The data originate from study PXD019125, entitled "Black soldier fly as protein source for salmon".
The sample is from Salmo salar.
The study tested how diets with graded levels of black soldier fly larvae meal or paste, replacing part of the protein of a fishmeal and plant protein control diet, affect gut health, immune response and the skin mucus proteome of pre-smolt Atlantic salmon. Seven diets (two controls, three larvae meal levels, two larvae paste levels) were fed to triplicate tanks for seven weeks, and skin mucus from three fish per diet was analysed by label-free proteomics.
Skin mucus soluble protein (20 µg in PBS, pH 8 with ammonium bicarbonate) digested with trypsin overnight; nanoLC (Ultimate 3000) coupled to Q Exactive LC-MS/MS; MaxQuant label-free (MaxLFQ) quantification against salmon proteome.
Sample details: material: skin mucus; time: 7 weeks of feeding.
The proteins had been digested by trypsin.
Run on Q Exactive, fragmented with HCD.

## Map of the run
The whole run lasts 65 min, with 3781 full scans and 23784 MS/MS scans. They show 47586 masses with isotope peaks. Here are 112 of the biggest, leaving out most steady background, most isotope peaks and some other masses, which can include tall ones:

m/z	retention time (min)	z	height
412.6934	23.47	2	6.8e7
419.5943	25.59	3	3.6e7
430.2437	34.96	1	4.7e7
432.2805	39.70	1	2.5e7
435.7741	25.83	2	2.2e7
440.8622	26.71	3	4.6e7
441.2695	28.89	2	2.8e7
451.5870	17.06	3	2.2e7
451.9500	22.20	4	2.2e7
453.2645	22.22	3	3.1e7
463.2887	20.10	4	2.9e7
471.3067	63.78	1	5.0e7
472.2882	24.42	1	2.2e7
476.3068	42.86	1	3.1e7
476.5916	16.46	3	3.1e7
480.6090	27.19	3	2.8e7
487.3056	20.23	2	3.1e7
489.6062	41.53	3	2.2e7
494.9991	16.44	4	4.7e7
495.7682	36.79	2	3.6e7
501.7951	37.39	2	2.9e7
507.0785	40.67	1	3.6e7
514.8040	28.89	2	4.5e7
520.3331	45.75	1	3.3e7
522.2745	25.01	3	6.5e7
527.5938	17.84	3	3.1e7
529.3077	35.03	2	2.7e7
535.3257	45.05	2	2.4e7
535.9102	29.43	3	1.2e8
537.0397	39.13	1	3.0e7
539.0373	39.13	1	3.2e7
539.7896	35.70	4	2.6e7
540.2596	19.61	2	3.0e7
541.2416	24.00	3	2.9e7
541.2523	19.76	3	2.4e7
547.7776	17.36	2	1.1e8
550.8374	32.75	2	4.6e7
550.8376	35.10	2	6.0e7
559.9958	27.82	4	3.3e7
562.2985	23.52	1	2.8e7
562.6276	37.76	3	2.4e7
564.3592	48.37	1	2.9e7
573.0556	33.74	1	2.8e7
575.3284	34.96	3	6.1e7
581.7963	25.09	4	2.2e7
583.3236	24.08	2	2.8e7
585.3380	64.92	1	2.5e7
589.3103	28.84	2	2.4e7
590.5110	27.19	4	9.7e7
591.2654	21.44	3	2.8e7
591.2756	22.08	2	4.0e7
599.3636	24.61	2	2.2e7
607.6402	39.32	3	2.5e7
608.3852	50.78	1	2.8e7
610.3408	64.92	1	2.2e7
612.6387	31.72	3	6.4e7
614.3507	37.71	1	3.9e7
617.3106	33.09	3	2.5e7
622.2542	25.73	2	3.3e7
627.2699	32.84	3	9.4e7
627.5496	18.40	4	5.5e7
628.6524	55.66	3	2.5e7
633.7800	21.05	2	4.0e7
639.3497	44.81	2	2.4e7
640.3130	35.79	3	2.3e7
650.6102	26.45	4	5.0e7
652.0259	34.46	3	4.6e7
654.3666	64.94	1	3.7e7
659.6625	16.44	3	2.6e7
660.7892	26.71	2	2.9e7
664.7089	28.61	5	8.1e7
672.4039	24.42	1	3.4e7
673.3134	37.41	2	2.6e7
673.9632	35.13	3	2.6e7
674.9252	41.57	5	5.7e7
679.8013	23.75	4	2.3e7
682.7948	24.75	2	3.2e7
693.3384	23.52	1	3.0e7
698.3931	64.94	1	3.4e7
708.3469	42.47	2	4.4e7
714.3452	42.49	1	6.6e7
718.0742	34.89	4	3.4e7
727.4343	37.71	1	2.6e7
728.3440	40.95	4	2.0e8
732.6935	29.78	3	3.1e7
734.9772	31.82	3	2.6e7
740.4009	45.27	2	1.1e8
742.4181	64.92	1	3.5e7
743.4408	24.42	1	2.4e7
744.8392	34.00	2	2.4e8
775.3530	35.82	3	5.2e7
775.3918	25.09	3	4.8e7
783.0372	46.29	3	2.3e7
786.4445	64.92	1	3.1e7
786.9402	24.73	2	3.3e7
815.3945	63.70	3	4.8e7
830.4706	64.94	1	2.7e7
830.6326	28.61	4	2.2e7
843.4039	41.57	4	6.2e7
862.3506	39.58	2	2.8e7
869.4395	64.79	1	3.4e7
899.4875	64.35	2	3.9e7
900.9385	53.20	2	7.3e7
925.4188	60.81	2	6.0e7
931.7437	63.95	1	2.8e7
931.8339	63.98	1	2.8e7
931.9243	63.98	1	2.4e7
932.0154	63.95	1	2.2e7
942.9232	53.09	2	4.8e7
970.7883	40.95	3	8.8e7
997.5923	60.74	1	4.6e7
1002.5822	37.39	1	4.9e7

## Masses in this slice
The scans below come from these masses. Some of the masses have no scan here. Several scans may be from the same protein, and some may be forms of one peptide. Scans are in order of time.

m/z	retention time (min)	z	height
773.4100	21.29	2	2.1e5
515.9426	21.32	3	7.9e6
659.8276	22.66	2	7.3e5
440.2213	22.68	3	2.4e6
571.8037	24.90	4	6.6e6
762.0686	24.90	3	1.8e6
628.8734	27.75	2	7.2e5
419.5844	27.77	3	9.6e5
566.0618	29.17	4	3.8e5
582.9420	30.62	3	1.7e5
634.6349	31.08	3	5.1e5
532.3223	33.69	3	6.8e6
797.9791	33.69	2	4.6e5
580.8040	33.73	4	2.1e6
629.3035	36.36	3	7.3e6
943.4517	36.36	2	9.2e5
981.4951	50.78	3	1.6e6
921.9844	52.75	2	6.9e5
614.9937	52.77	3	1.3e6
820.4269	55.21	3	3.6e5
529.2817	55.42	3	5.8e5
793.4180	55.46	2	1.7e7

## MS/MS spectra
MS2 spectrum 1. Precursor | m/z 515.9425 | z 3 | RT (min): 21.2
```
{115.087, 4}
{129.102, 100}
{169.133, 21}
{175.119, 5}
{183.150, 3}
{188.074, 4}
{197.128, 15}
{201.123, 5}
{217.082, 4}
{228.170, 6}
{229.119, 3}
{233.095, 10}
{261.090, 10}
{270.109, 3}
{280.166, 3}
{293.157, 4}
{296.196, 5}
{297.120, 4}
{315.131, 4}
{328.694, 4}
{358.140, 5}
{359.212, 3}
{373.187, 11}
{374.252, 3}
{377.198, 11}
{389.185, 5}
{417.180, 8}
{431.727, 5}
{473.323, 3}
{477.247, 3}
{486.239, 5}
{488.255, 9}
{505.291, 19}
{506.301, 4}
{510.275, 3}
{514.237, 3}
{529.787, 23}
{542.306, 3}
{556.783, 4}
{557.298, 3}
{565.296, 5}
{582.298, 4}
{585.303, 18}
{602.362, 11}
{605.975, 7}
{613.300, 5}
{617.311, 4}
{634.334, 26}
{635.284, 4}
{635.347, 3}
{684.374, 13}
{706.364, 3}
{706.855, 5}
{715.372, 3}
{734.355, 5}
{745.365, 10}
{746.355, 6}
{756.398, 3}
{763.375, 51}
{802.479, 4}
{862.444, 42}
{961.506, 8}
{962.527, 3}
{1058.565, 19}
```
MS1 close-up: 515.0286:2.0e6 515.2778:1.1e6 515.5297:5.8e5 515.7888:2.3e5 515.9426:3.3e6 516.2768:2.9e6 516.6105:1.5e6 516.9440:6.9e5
Identified fragments: 374.252 [y3 +RAK]; 505.291 [y4 +M]; 634.334 [y5 +E]; 763.375 [y6 +E]; 862.444 [y7 +V]; 431.727 [y7^2+]; 961.506 [y8 +V]; 1058.565 [y9 +P]; 529.787 [y9^2+]; 228.170 [b2 +VK]; 359.212 [b3 +M]; 488.255 [b4 +E]; 585.303 [b5 +P]; 293.157 [b5^2+]; 684.374 [b6 +V]; 129.102 [y1-H2O]; 201.123 [y2-NH3]; 617.311 [y5-NH3]; 745.365 [y6-H2O]; 746.355 [y6-NH3]; 373.187 [y6-H2O^2+]; 169.133 [internal PV-CO]; 197.128 [internal PV]; 229.119 [internal VE]; 233.095 [internal ME-CO]; 261.090 [internal ME]; 296.196 [internal PVV]; 358.140 [internal MEP]; 389.185 [internal KME]; 486.239 [internal KMEP]
Ranking: {"VKMEPVVEEMRAK": "confident"}

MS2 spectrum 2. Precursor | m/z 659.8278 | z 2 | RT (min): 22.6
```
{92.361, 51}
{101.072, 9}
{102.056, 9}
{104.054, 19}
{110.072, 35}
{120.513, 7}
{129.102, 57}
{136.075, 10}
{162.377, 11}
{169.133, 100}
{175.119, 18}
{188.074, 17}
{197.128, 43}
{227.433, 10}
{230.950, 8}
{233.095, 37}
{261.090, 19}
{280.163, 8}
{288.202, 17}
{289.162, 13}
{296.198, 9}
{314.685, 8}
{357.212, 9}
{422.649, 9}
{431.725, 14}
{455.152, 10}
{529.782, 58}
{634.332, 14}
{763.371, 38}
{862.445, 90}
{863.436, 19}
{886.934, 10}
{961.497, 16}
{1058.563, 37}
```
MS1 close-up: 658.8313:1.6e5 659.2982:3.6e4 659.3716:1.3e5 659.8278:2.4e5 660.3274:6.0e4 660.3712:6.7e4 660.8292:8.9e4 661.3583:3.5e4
Compared with scan 1, this peptide measures about 227.16 Da lighter. Recurring here: scan 1's y5, y6, y7, y7^2+, y8, y9 and y9^2+. Moved by the same mass: scan 1's b4 to 261.090 (b2 here).
Identified fragments: 634.332 [y5]; 763.371 [y6 +E]; 862.445 [y7 +V]; 431.725 [y7^2+]; 961.497 [y8 +V]; 1058.563 [y9 +P]; 529.782 [y9^2+]; 261.090 [b2 +ME]; 129.102 [y1-H2O]; 233.095 [a2]; 169.133 [internal PV-CO]; 197.128 [internal PV]; 296.198 [internal PVV]; 102.056 [Imm-E]; 104.054 [Imm-M]
Ranking: {"MEPVVEEMRAK": "confident"}

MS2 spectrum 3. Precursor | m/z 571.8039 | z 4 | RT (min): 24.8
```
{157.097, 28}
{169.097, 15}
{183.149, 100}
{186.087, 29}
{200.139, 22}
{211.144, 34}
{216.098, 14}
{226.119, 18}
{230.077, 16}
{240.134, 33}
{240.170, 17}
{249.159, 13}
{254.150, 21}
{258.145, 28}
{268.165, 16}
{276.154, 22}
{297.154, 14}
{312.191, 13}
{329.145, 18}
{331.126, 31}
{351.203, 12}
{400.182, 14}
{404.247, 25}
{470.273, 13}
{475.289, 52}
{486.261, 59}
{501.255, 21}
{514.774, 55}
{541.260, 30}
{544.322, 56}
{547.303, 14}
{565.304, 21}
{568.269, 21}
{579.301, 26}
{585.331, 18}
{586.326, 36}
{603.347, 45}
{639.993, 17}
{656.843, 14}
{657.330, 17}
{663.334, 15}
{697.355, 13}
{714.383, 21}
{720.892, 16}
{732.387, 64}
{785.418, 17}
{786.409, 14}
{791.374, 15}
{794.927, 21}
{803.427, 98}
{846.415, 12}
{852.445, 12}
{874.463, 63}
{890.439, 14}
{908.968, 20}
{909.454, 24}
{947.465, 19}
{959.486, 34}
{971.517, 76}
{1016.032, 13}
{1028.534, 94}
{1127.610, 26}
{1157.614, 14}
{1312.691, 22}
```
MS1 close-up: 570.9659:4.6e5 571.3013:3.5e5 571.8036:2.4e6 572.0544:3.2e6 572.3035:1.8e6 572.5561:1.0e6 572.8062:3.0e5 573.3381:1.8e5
Identified fragments: 276.154 [y2 +EK]; 404.247 [y3 +K]; 475.289 [y4 +A]; 603.347 [y5 +Q]; 732.387 [y6 +E]; 803.427 [y7 +A]; 874.463 [y8 +A]; 971.517 [y9 +P]; 486.261 [y9^2+]; 1028.534 [y10 +G]; 514.774 [y10^2+]; 1127.610 [y11 +V]; 1312.691 [y13 +GQ]; 656.843 [y13^2+]; 720.892 [y14^2+ +K]; 908.968 [y17^2+ +NDF]; 959.486 [y18^2+ +T]; 639.993 [y18^3+]; 1016.032 [y19^2+ +L]; 157.097 [b2 +VG]; 254.150 [b3 +P]; 697.355 [b7]; 1157.614 [b11]; 579.301 [b11^2+]; 258.145 [y2-H2O]; 585.331 [y5-H2O]; 586.326 [y5-NH3]; 714.383 [y6-H2O]; 785.418 [y7-H2O]; 786.409 [y7-NH3]; 565.304 [b6-NH3]; 169.097 [internal PA]; 183.149 [internal PL-CO]; 186.087 [internal GQ]; 200.139 [internal AK]; 211.144 [internal PL]; 216.098 [internal TN]; 226.119 [internal GPA]; 230.077 [internal ND]; 240.134 [internal PAA]; 268.165 [internal GPL]; 297.154 [internal GPAA]; 312.191 [internal PLT]; 329.145 [internal AEQ]; 331.126 [internal TND]; 400.182 [internal AAEQ]; 541.260 [internal PLTND]; 568.269 [internal PAAEQA]
Ranking: {"VGPLTNDFKGQVGPAAEQAKEK": "confident"}

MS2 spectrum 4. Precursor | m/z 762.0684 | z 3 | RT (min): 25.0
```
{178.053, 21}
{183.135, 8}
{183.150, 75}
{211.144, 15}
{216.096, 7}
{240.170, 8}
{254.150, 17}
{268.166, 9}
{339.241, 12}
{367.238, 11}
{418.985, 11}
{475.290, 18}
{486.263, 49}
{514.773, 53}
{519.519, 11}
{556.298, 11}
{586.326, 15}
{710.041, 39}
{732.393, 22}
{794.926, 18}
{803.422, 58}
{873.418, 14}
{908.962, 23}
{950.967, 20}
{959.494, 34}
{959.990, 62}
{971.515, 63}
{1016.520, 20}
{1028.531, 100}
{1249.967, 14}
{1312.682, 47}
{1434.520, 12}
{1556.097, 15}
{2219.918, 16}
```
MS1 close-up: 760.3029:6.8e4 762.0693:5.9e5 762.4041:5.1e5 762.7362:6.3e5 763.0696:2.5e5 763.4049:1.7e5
Same neutral mass as scan 3, in a different charge state and at about the same time. The peaks in common include that scan's y7, y9, y9^2+, y10, y10^2+, y13, y17^2+ and y18^2+.
Identified fragments: 475.290 [y4]; 732.393 [y6 +EQ]; 803.422 [y7 +A]; 971.515 [y9 +PA]; 486.263 [y9^2+]; 1028.531 [y10 +G]; 514.773 [y10^2+]; 1312.682 [y13 +GQV]; 908.962 [y17^2+]; 959.494 [y18^2+ +T]; 710.041 [y20^3+ +PL]; 254.150 [b3 +VGP]; 367.238 [b4 +L]; 586.326 [y5-NH3]; 950.967 [y18-NH3^2+]; 339.241 [a4]; 183.150 [internal PL-CO]; 211.144 [internal PL]; 216.096 [internal TN]; 268.166 [internal GPL]; 959.990 [y18^2+ isotope]
Ranking: {"VGPLTNDFKGQVGPAAEQAKEK": "probable"}

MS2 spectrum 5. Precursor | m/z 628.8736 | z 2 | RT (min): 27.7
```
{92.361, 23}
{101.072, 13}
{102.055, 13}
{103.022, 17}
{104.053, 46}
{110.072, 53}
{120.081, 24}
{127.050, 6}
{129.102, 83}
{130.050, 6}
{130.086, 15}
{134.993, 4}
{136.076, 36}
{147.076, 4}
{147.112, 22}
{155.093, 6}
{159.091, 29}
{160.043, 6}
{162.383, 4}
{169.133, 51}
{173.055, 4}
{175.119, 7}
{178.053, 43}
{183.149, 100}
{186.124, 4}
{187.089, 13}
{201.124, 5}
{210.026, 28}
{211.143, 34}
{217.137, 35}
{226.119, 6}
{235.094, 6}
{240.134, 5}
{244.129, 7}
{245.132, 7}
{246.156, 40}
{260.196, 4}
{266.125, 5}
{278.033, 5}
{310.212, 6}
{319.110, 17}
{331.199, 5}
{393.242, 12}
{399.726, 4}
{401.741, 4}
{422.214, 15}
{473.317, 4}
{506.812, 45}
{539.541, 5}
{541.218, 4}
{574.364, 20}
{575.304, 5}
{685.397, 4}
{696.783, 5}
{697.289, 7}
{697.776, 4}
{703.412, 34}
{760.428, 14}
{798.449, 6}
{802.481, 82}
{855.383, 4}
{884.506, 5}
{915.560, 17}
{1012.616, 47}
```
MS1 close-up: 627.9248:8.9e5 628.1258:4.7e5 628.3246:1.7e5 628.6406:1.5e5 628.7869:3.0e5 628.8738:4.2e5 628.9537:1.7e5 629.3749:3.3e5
Identified fragments: 147.112 [y1 +K]; 473.317 [y4 +VRA]; 574.364 [y5 +T]; 703.412 [y6 +E]; 802.481 [y7 +V]; 401.741 [y7^2+]; 915.560 [y8 +I]; 1012.616 [y9 +P]; 506.812 [y9^2+]; 245.132 [b2 +LM]; 129.102 [y1-H2O]; 130.086 [y1-NH3]; 201.124 [y2-NH3]; 685.397 [y6-H2O]; 217.137 [a2]; 310.212 [internal PIV]; 102.055 [Imm-E]; 104.053 [Imm-M]
Ranking: {"LMPIVETVRAK": "confident"}

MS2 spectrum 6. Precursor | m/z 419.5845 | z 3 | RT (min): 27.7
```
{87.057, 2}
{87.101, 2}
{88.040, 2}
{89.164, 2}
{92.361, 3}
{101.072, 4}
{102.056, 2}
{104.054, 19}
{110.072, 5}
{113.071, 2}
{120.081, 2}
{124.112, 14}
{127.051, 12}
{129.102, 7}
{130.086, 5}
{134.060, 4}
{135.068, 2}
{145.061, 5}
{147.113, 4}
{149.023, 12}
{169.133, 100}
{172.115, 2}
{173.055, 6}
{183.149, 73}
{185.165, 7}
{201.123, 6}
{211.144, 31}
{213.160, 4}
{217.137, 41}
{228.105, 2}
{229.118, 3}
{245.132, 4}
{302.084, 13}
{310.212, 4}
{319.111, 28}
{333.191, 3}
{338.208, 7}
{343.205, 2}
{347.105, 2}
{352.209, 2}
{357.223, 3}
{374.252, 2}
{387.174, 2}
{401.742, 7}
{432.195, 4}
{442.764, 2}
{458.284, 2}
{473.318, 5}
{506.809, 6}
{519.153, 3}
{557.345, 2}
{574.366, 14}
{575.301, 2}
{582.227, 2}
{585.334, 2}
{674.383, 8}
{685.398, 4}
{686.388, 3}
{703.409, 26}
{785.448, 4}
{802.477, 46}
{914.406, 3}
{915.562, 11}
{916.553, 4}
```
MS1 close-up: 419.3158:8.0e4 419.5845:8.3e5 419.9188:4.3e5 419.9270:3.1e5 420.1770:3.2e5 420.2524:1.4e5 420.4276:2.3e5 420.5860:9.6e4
Same neutral mass as scan 5, at another charge and at about the same time. Shared peaks include scan 5's y1, y4, y5, y6, y7, y7^2+, y8 and y9^2+.
Identified fragments: 147.113 [y1 +K]; 374.252 [y3 +RA]; 473.318 [y4 +V]; 574.366 [y5 +T]; 703.409 [y6 +E]; 352.209 [y6^2+]; 802.477 [y7 +V]; 401.742 [y7^2+]; 915.562 [y8 +I]; 458.284 [y8^2+]; 506.809 [y9^2+ +P]; 338.208 [y9^3+]; 245.132 [b2 +LM]; 129.102 [y1-H2O]; 130.086 [y1-NH3]; 201.123 [y2-NH3]; 357.223 [y3-NH3]; 557.345 [y5-NH3]; 685.398 [y6-H2O]; 686.388 [y6-NH3]; 343.205 [y6-H2O^2+]; 785.448 [y7-NH3]; 217.137 [a2]; 310.212 [internal PIV]; 102.056 [Imm-E]; 104.054 [Imm-M]
Ranking: {"LMPIVETVRAK": "confident"}

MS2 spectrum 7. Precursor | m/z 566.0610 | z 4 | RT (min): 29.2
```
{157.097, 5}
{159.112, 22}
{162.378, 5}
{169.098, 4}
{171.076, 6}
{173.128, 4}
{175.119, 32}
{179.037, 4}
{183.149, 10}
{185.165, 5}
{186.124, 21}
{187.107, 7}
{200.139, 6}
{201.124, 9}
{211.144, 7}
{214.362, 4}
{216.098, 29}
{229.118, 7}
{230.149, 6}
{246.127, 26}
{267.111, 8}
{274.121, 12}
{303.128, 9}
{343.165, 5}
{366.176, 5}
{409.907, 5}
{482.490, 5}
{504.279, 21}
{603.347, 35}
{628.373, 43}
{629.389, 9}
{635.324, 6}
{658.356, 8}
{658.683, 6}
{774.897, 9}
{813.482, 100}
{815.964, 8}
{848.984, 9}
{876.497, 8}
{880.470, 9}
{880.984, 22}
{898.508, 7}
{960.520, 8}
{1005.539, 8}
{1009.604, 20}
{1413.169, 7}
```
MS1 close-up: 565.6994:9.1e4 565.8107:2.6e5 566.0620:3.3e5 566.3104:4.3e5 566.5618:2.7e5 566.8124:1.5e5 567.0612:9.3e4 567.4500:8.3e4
Identified fragments: 175.119 [y1 +R]; 504.279 [y4 +ETV]; 603.347 [y5 +V]; 813.482 [y7 +PI]; 960.520 [y8 +M[+15.9949]]; 815.964 [y14^2+]; 658.356 [y17^3+ +NVE]; 187.107 [b2 +VS]; 1009.604 [y9-CH4SO]; 169.098 [b2-H2O]; 159.112 [a2]; 173.128 [internal TV-CO]; 183.149 [internal PI-CO]; 200.139 [internal KA]; 201.124 [internal TV]; 211.144 [internal PI]; 216.098 [internal TN]; 229.118 [internal VE]; 230.149 [internal TK]; 303.128 [internal STN]
Ranking: {"VSTNVEETKAKLM[+15.9949]PIVETVR picked at isotope +1": "probable"}

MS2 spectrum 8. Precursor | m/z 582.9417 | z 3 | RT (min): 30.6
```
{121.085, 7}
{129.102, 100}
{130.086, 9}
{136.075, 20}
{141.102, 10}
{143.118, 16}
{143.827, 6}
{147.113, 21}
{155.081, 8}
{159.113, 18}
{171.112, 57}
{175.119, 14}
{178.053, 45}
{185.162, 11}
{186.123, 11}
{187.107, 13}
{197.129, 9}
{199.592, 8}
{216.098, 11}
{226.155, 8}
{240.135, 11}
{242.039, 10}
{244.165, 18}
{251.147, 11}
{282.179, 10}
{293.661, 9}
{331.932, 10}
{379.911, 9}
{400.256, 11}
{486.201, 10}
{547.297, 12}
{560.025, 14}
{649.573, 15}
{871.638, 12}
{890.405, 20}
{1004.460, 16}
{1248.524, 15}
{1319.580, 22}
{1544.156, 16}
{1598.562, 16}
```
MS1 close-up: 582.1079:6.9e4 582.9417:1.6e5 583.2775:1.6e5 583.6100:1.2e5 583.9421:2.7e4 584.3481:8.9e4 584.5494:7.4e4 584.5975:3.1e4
Identified fragments: 147.113 [y1 +K]; 890.405 [y7]; 1004.460 [y8 +N]; 1248.524 [y10 +DE]; 1319.580 [y11 +A]; 171.112 [b2 +LG]; 129.102 [y1-H2O]; 130.086 [y1-NH3]; 143.118 [a2]; 216.098 [internal GAS]
Ranking: {"LGASVADENDAC[+57.0215]HFLK": "probable"}

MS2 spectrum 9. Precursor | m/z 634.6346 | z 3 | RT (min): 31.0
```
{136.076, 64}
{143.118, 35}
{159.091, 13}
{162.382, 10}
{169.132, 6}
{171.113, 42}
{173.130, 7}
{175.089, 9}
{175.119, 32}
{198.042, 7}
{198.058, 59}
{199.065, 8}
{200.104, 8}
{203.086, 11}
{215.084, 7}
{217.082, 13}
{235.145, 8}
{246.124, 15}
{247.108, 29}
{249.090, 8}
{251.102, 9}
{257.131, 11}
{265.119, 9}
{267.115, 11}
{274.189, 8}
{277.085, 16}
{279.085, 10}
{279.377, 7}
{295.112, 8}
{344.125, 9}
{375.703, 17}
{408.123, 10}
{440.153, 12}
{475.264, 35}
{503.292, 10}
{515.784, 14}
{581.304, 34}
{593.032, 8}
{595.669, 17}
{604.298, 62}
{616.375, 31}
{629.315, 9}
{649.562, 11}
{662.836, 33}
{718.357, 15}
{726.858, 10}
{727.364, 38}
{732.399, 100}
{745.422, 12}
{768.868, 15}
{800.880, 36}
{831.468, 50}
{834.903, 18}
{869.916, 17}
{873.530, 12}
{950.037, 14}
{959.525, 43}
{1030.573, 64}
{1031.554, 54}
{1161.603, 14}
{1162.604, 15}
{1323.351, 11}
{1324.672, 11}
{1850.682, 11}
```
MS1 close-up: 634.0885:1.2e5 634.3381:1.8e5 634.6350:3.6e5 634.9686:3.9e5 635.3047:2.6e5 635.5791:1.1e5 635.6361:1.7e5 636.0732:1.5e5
Identified fragments: 175.119 [y1 +R]; 475.264 [y4 +TAQ]; 604.298 [y5 +E]; 732.399 [y6 +K]; 831.468 [y7 +V]; 959.525 [y8 +Q]; 1030.573 [y9 +A]; 515.784 [y9^2+]; 1161.603 [y10 +M]; 581.304 [y10^2+]; 1324.672 [y11 +Y]; 662.836 [y11^2+]; 727.364 [y12^2+ +E]; 800.880 [y13^2+ +M[+15.9949]]; 171.113 [b2 +VA]; 718.357 [y12-H2O^2+]; 143.118 [a2]; 175.089 [internal AM-CO]; 200.104 [internal AQ]; 203.086 [internal AM]; 249.090 [internal M[+15.9949]E-CO]; 267.115 [internal YM-CO]; 277.085 [internal M[+15.9949]E]; 279.085 [internal MM[+15.9949]]; 295.112 [internal YM]; 408.123 [internal MM[+15.9949]E]; 136.076 [Imm-Y]; 1162.604 [y10 isotope]
Ranking: {"VAMM[+15.9949]EYMAQVKETAQR": "probable"}

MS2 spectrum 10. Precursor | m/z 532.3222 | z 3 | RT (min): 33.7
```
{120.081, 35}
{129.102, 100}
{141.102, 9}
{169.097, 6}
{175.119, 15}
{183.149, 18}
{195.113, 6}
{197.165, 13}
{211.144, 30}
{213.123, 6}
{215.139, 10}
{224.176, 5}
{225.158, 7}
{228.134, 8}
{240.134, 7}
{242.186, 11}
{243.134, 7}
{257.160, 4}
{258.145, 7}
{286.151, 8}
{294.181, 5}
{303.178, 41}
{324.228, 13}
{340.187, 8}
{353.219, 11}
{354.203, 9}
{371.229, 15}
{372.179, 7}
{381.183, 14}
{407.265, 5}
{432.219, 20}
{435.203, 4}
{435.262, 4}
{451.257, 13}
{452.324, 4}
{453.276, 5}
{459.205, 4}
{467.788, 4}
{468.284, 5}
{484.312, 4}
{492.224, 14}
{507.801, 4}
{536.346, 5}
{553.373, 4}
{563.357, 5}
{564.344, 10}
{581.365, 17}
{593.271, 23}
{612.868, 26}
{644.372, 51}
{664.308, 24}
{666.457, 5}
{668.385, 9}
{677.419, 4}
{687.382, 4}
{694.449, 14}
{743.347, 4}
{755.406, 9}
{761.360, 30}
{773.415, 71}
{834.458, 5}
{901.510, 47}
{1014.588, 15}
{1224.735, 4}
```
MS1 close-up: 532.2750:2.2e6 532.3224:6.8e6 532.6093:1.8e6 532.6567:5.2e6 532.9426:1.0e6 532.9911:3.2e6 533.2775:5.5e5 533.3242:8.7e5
Identified fragments: 175.119 [y1 +R]; 303.178 [y2 +Q]; 432.219 [y3 +E]; 644.372 [y5 +IV]; 773.415 [y6 +E]; 901.510 [y7 +K]; 451.257 [y7^2+]; 1014.588 [y8 +I]; 507.801 [y8^2+]; 564.344 [y9^2+ +L]; 1224.735 [y10 +P]; 612.868 [y10^2+]; 242.186 [b2 +KL]; 371.229 [b3 +E]; 468.284 [b4 +P]; 581.365 [b5 +L]; 694.449 [b6 +I]; 286.151 [y2-NH3]; 755.406 [y6-H2O]; 668.385 [y11-H2O^2+]; 224.176 [b2-H2O]; 225.158 [b2-NH3]; 353.219 [b3-H2O]; 354.203 [b3-NH3]; 563.357 [b5-H2O]; 677.419 [b6-NH3]; 467.788 [b8-NH3^2+]; 553.373 [a5]; 666.457 [a6]; 183.149 [internal PL-CO]; 211.144 [internal PL]; 215.139 [internal LE-CO]; 240.134 [internal KE-H2O]; 243.134 [internal LE]; 258.145 [internal KE]; 324.228 [internal PLI]; 340.187 [internal LEP]; 452.324 [internal PLIK]; 484.312 [internal LIKE]
Ranking: {"KLEPLIKEIVEQR": "confident"}

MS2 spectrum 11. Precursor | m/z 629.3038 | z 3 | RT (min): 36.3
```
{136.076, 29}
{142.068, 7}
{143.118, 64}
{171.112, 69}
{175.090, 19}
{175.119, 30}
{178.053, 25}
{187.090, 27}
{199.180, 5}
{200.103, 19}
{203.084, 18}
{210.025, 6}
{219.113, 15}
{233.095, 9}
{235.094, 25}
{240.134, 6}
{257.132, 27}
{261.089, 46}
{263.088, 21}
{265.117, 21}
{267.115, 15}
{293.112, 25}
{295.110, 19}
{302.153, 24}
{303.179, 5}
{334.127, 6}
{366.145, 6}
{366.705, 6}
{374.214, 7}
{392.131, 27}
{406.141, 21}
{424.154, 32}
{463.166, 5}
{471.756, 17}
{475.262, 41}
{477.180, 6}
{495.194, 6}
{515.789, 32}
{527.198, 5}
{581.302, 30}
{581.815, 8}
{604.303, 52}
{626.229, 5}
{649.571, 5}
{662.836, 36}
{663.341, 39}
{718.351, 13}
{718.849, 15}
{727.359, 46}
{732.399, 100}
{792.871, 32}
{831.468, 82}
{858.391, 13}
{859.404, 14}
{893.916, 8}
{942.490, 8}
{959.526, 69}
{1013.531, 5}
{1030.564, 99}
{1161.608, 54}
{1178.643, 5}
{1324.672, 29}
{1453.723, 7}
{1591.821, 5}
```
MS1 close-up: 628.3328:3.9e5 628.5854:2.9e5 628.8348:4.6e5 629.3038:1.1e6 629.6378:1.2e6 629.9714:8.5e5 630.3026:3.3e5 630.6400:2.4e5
Compared with scan 9, the neutral mass is about 15.99 Da lighter. Recurring here: scan 9's y8, y9, y9^2+, y10, y10^2+, y11, y11^2+ and y12^2+. Shifted by that mass, divided by the ion's charge: scan 9's y13^2+ to 792.871.
Identified fragments: 175.119 [y1 +R]; 303.179 [y2 +Q]; 374.214 [y3 +A]; 475.262 [y4 +T]; 604.303 [y5 +E]; 732.399 [y6 +K]; 366.705 [y6^2+]; 831.468 [y7 +V]; 959.526 [y8 +Q]; 1030.564 [y9 +A]; 515.789 [y9^2+]; 1161.608 [y10 +M]; 581.302 [y10^2+]; 1324.672 [y11 +Y]; 662.836 [y11^2+]; 1453.723 [y12 +E]; 727.359 [y12^2+]; 792.871 [y13^2+ +M]; 858.391 [y14^2+ +M]; 893.916 [y15^2+ +A]; 171.112 [b2 +VA]; 302.153 [b3 +M]; 942.490 [y8-NH3]; 471.756 [y8-NH3^2+]; 1013.531 [y9-NH3]; 718.351 [y12-H2O^2+]; 718.849 [y12-NH3^2+]; 143.118 [a2]; 175.090 [internal AM-CO]; 200.103 [internal AQ]; 203.084 [internal AM]; 233.095 [internal ME-CO]; 235.094 [internal MM-CO]; 261.089 [internal ME]; 263.088 [internal MM]; 265.117 [internal EY-CO]; 267.115 [internal YM-CO]; 293.112 [internal EY]; 295.110 [internal YM]; 334.127 [internal AMM]; 366.145 [internal YMA]; 392.131 [internal MME]; 406.141 [internal MEY-H2O]; 424.154 [internal MEY]; 463.166 [internal AMME]; 136.076 [Imm-Y]; 663.341 [y11^2+ isotope]
Ranking: {"VAMMEYMAQVKETAQR": "confident"}

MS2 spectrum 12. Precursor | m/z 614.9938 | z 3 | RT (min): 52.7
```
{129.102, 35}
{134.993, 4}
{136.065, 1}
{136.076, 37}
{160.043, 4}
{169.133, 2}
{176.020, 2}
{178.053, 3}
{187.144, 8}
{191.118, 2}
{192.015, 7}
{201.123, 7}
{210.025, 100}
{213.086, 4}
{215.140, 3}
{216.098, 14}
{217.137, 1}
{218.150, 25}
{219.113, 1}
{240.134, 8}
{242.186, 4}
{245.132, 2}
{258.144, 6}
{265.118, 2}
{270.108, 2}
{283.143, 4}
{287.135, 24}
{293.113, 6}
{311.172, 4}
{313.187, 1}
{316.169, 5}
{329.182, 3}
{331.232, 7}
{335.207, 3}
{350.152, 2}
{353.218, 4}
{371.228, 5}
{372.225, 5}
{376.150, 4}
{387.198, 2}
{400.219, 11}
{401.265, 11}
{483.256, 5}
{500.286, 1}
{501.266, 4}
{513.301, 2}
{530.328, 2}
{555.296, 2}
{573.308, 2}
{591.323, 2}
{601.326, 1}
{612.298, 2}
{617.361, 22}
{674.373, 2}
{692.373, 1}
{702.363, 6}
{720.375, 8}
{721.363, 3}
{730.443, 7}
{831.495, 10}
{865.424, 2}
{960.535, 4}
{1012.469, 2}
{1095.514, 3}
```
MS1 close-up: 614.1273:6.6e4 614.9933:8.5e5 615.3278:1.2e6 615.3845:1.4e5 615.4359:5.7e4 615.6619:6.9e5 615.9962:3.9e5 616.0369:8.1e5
Identified fragments: 218.150 [y2 +KA]; 331.232 [y3 +I]; 530.328 [y5 +QA]; 617.361 [y6 +S]; 730.443 [y7 +I]; 831.495 [y8 +T]; 960.535 [y9 +E]; 258.144 [b2 +EK]; 371.228 [b3 +L]; 573.308 [b5 +MA]; 720.375 [b6 +F]; 1012.469 [b8 +YE]; 201.123 [y2-NH3]; 513.301 [y5-NH3]; 240.134 [b2-H2O]; 353.218 [b3-H2O]; 555.296 [b5-H2O]; 702.363 [b6-H2O]; 865.424 [b7-H2O]; 1095.514 [b9-H2O]; 287.135 [internal SQA]; 311.172 [internal ISQ-H2O]; 313.187 [internal QAI]; 316.169 [internal LMA]; 329.182 [internal ISQ]; 350.152 [internal MAF]; 400.219 [internal ISQA]; 136.076 [Imm-Y]
Ranking: {"EKLMAFYETISQAIKA": "confident"}

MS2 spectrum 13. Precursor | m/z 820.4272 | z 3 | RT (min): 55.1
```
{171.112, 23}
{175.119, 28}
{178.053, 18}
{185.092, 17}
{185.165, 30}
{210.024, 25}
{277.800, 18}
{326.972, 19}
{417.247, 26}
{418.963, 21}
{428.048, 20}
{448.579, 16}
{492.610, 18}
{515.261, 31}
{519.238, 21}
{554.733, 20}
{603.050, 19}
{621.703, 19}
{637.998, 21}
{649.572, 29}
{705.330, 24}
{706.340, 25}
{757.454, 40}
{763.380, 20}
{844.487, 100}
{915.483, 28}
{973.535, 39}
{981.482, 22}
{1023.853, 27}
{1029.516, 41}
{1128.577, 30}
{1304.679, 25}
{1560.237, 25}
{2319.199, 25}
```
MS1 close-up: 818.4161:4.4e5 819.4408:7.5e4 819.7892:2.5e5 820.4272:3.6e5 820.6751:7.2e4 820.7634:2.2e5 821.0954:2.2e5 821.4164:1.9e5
Identified fragments: 175.119 [y1 +R]; 417.247 [y3 +EI]; 757.454 [y7]; 844.487 [y8 +S]; 973.535 [y9 +E]; 705.330 [b6]; 915.483 [b8 +PI]; 1029.516 [b9 +N]; 515.261 [b9^2+]; 1128.577 [b10 +V]; 519.238 [internal YAHF]
Ranking: {"SVYAHFPINVVMQESGALVEIR": "probable"}

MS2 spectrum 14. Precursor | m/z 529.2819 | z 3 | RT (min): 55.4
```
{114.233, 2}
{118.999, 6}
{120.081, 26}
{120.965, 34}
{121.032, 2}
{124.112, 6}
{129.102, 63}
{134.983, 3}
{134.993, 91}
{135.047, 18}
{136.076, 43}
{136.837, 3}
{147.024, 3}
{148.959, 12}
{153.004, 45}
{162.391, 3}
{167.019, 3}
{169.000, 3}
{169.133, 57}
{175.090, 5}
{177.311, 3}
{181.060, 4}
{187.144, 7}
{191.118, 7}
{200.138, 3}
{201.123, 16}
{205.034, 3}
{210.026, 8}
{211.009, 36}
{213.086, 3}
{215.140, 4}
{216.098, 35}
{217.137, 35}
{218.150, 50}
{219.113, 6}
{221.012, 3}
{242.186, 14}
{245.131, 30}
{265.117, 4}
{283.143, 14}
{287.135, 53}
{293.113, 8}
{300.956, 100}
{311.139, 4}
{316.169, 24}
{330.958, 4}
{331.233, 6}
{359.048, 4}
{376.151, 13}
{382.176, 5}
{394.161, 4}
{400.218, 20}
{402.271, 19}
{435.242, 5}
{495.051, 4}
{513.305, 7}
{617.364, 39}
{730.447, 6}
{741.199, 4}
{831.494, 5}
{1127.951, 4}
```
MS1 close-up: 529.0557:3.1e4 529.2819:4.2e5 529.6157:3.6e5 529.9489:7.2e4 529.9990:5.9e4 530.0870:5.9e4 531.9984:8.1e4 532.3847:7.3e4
Relative to scan 12, this peptide measures about 257.14 Da lighter. Shared peaks include scan 12's y2, y3, y6, y7 and y8. Moved by the same mass: scan 12's b5 to 316.169 (b3 here).
Identified fragments: 218.150 [y2 +KA]; 331.233 [y3 +I]; 402.271 [y4 +A]; 617.364 [y6 +SQ]; 730.447 [y7 +I]; 831.494 [y8 +T]; 245.131 [b2 +LM]; 316.169 [b3 +A]; 200.138 [y2-H2O]; 201.123 [y2-NH3]; 513.305 [y5-NH3]; 217.137 [a2]; 287.135 [internal SQA]; 376.151 [internal YET-H2O]; 382.176 [internal AFY]; 394.161 [internal YET]; 400.218 [internal ISQA]; 120.081 [Imm-F]; 136.076 [Imm-Y]
Ranking: {"LMAFYETISQAIKA": "confident"}

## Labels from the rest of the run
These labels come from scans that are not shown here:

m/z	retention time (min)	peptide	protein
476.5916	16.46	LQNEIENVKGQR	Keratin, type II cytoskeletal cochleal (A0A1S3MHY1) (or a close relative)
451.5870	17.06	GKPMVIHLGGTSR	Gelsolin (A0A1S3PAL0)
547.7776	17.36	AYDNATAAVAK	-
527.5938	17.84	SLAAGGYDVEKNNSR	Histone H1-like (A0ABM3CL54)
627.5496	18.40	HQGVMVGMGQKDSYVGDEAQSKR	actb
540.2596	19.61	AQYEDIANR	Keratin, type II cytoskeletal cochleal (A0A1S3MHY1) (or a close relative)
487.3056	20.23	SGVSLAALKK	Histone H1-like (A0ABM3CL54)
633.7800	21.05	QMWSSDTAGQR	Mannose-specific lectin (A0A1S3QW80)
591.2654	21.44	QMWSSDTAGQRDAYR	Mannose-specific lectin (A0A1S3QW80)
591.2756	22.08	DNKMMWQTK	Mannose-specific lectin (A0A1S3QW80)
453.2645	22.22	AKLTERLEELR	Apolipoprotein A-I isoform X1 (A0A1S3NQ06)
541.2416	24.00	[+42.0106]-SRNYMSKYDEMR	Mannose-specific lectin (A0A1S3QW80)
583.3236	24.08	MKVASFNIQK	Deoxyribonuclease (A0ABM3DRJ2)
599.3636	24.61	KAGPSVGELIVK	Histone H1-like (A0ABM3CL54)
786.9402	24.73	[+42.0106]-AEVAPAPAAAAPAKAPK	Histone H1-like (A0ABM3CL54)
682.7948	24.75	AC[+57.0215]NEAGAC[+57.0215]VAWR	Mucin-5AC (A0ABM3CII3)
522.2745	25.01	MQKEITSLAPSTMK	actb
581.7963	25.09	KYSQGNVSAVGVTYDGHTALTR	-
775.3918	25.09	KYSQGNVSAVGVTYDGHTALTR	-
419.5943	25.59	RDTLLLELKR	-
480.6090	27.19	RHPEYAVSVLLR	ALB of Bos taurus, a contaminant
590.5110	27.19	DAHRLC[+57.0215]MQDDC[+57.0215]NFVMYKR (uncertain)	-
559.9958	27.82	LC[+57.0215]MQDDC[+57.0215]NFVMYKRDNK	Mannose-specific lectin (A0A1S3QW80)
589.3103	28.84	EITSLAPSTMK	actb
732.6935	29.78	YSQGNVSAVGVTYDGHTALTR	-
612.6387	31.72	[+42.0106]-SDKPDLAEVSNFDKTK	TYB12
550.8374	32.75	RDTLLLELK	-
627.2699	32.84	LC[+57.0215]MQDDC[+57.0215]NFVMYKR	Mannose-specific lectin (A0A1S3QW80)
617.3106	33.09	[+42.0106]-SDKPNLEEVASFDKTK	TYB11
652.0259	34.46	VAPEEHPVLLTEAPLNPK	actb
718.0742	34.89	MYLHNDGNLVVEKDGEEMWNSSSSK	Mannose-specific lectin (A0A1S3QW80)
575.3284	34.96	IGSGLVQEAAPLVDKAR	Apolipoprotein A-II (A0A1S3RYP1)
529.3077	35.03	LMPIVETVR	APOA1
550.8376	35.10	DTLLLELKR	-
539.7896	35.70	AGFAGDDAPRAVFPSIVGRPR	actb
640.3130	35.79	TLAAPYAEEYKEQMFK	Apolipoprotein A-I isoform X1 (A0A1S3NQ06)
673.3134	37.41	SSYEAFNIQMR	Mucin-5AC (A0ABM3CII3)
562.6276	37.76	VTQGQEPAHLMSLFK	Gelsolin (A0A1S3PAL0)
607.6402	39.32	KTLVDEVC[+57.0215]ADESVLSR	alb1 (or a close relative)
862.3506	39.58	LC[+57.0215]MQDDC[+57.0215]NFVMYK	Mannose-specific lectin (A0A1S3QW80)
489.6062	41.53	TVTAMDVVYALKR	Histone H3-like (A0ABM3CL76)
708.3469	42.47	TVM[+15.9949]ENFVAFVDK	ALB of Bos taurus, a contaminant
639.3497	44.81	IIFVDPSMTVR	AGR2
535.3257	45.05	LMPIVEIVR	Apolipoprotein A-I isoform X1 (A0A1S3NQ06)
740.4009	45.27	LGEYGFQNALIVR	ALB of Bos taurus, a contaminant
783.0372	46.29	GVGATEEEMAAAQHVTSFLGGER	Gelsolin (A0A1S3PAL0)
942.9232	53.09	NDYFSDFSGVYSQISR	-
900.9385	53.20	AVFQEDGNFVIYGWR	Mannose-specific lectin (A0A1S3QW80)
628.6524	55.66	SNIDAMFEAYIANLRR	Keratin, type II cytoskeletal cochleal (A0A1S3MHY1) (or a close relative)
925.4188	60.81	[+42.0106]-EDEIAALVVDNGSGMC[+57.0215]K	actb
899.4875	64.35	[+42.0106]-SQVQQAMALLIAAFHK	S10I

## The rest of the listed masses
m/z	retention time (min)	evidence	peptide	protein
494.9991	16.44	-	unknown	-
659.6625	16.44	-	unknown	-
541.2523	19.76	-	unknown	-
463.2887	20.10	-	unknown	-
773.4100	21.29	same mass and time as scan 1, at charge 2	VKMEPVVEEMRAK	APOA1
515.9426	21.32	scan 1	VKMEPVVEEMRAK	APOA1
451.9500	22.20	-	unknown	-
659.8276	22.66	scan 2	MEPVVEEMRAK	APOA1
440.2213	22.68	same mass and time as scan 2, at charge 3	MEPVVEEMRAK	APOA1
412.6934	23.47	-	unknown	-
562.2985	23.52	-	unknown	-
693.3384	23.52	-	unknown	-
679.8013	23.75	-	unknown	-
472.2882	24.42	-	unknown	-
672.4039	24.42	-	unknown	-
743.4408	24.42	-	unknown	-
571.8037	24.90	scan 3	VGPLTNDFKGQVGPAAEQAKEK	APOA1
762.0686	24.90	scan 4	VGPLTNDFKGQVGPAAEQAKEK	APOA1
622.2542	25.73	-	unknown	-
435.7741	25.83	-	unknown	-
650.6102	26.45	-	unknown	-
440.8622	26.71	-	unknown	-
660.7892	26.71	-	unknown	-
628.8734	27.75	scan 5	LMPIVETVRAK	APOA1
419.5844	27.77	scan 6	LMPIVETVRAK	APOA1
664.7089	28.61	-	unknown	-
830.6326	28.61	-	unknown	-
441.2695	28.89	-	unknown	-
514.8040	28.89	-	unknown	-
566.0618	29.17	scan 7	VSTNVEETKAKLM[+15.9949]PIVETVR picked at isotope +1	APOA1
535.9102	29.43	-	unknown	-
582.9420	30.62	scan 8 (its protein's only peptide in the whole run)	LGASVADENDAC[+57.0215]HFLK	Dolichyl-diphosphooligosaccharide--protein glycosyltransferase subunit 2 (A0ABM3DRX0) (rests on one peptide)
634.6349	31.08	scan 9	VAMM[+15.9949]EYMAQVKETAQR	APOA1
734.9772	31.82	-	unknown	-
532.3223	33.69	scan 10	KLEPLIKEIVEQR	APOA1
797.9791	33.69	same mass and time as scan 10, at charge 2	KLEPLIKEIVEQR	APOA1
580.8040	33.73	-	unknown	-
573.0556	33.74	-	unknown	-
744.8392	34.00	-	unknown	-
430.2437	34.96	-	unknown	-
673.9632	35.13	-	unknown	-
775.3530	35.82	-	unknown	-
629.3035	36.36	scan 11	VAMMEYMAQVKETAQR	APOA1
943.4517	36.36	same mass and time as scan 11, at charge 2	VAMMEYMAQVKETAQR	APOA1
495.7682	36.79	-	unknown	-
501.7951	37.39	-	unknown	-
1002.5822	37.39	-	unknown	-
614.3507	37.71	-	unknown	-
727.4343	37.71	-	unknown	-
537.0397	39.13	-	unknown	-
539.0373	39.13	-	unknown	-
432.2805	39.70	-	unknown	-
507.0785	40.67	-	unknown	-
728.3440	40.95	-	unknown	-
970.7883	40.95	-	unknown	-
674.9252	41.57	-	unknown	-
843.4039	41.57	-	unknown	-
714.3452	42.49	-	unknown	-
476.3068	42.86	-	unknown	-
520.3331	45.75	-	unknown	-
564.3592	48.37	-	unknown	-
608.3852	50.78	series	likely a PEG-type polymer or detergent, one of a series with steps of C2H4O	-
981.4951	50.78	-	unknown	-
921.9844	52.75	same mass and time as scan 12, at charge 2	EKLMAFYETISQAIKA	APOA1
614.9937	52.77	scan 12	EKLMAFYETISQAIKA	APOA1
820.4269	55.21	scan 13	SVYAHFPINVVMQESGALVEIR	rpl9
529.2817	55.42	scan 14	LMAFYETISQAIKA	APOA1
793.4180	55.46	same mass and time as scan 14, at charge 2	LMAFYETISQAIKA	APOA1
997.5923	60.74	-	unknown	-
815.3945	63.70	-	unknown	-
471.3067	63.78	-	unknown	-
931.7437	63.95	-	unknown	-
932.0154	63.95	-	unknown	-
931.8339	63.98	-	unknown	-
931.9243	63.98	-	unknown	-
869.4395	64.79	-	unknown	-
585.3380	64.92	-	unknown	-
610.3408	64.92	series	likely a PEG-type polymer or detergent, one of a series with steps of C2H4O	-
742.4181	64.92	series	likely a PEG-type polymer or detergent, one of a series with steps of C2H4O	-
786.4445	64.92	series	likely a PEG-type polymer or detergent, one of a series with steps of C2H4O	-
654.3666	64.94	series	likely a PEG-type polymer or detergent, one of a series with steps of C2H4O	-
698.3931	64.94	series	likely a PEG-type polymer or detergent, one of a series with steps of C2H4O	-
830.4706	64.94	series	likely a PEG-type polymer or detergent, one of a series with steps of C2H4O	-

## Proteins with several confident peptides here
- Scans 1, 2, 3, 4, 5, 6, 7, 9, 10, 11, 12 and 14: 9 peptides of Apolipoprotein A-I (APOA1, B5XBH3). These scans cover residues 34-49, 138-150, 159-193 and 227-262 of its 262 residues.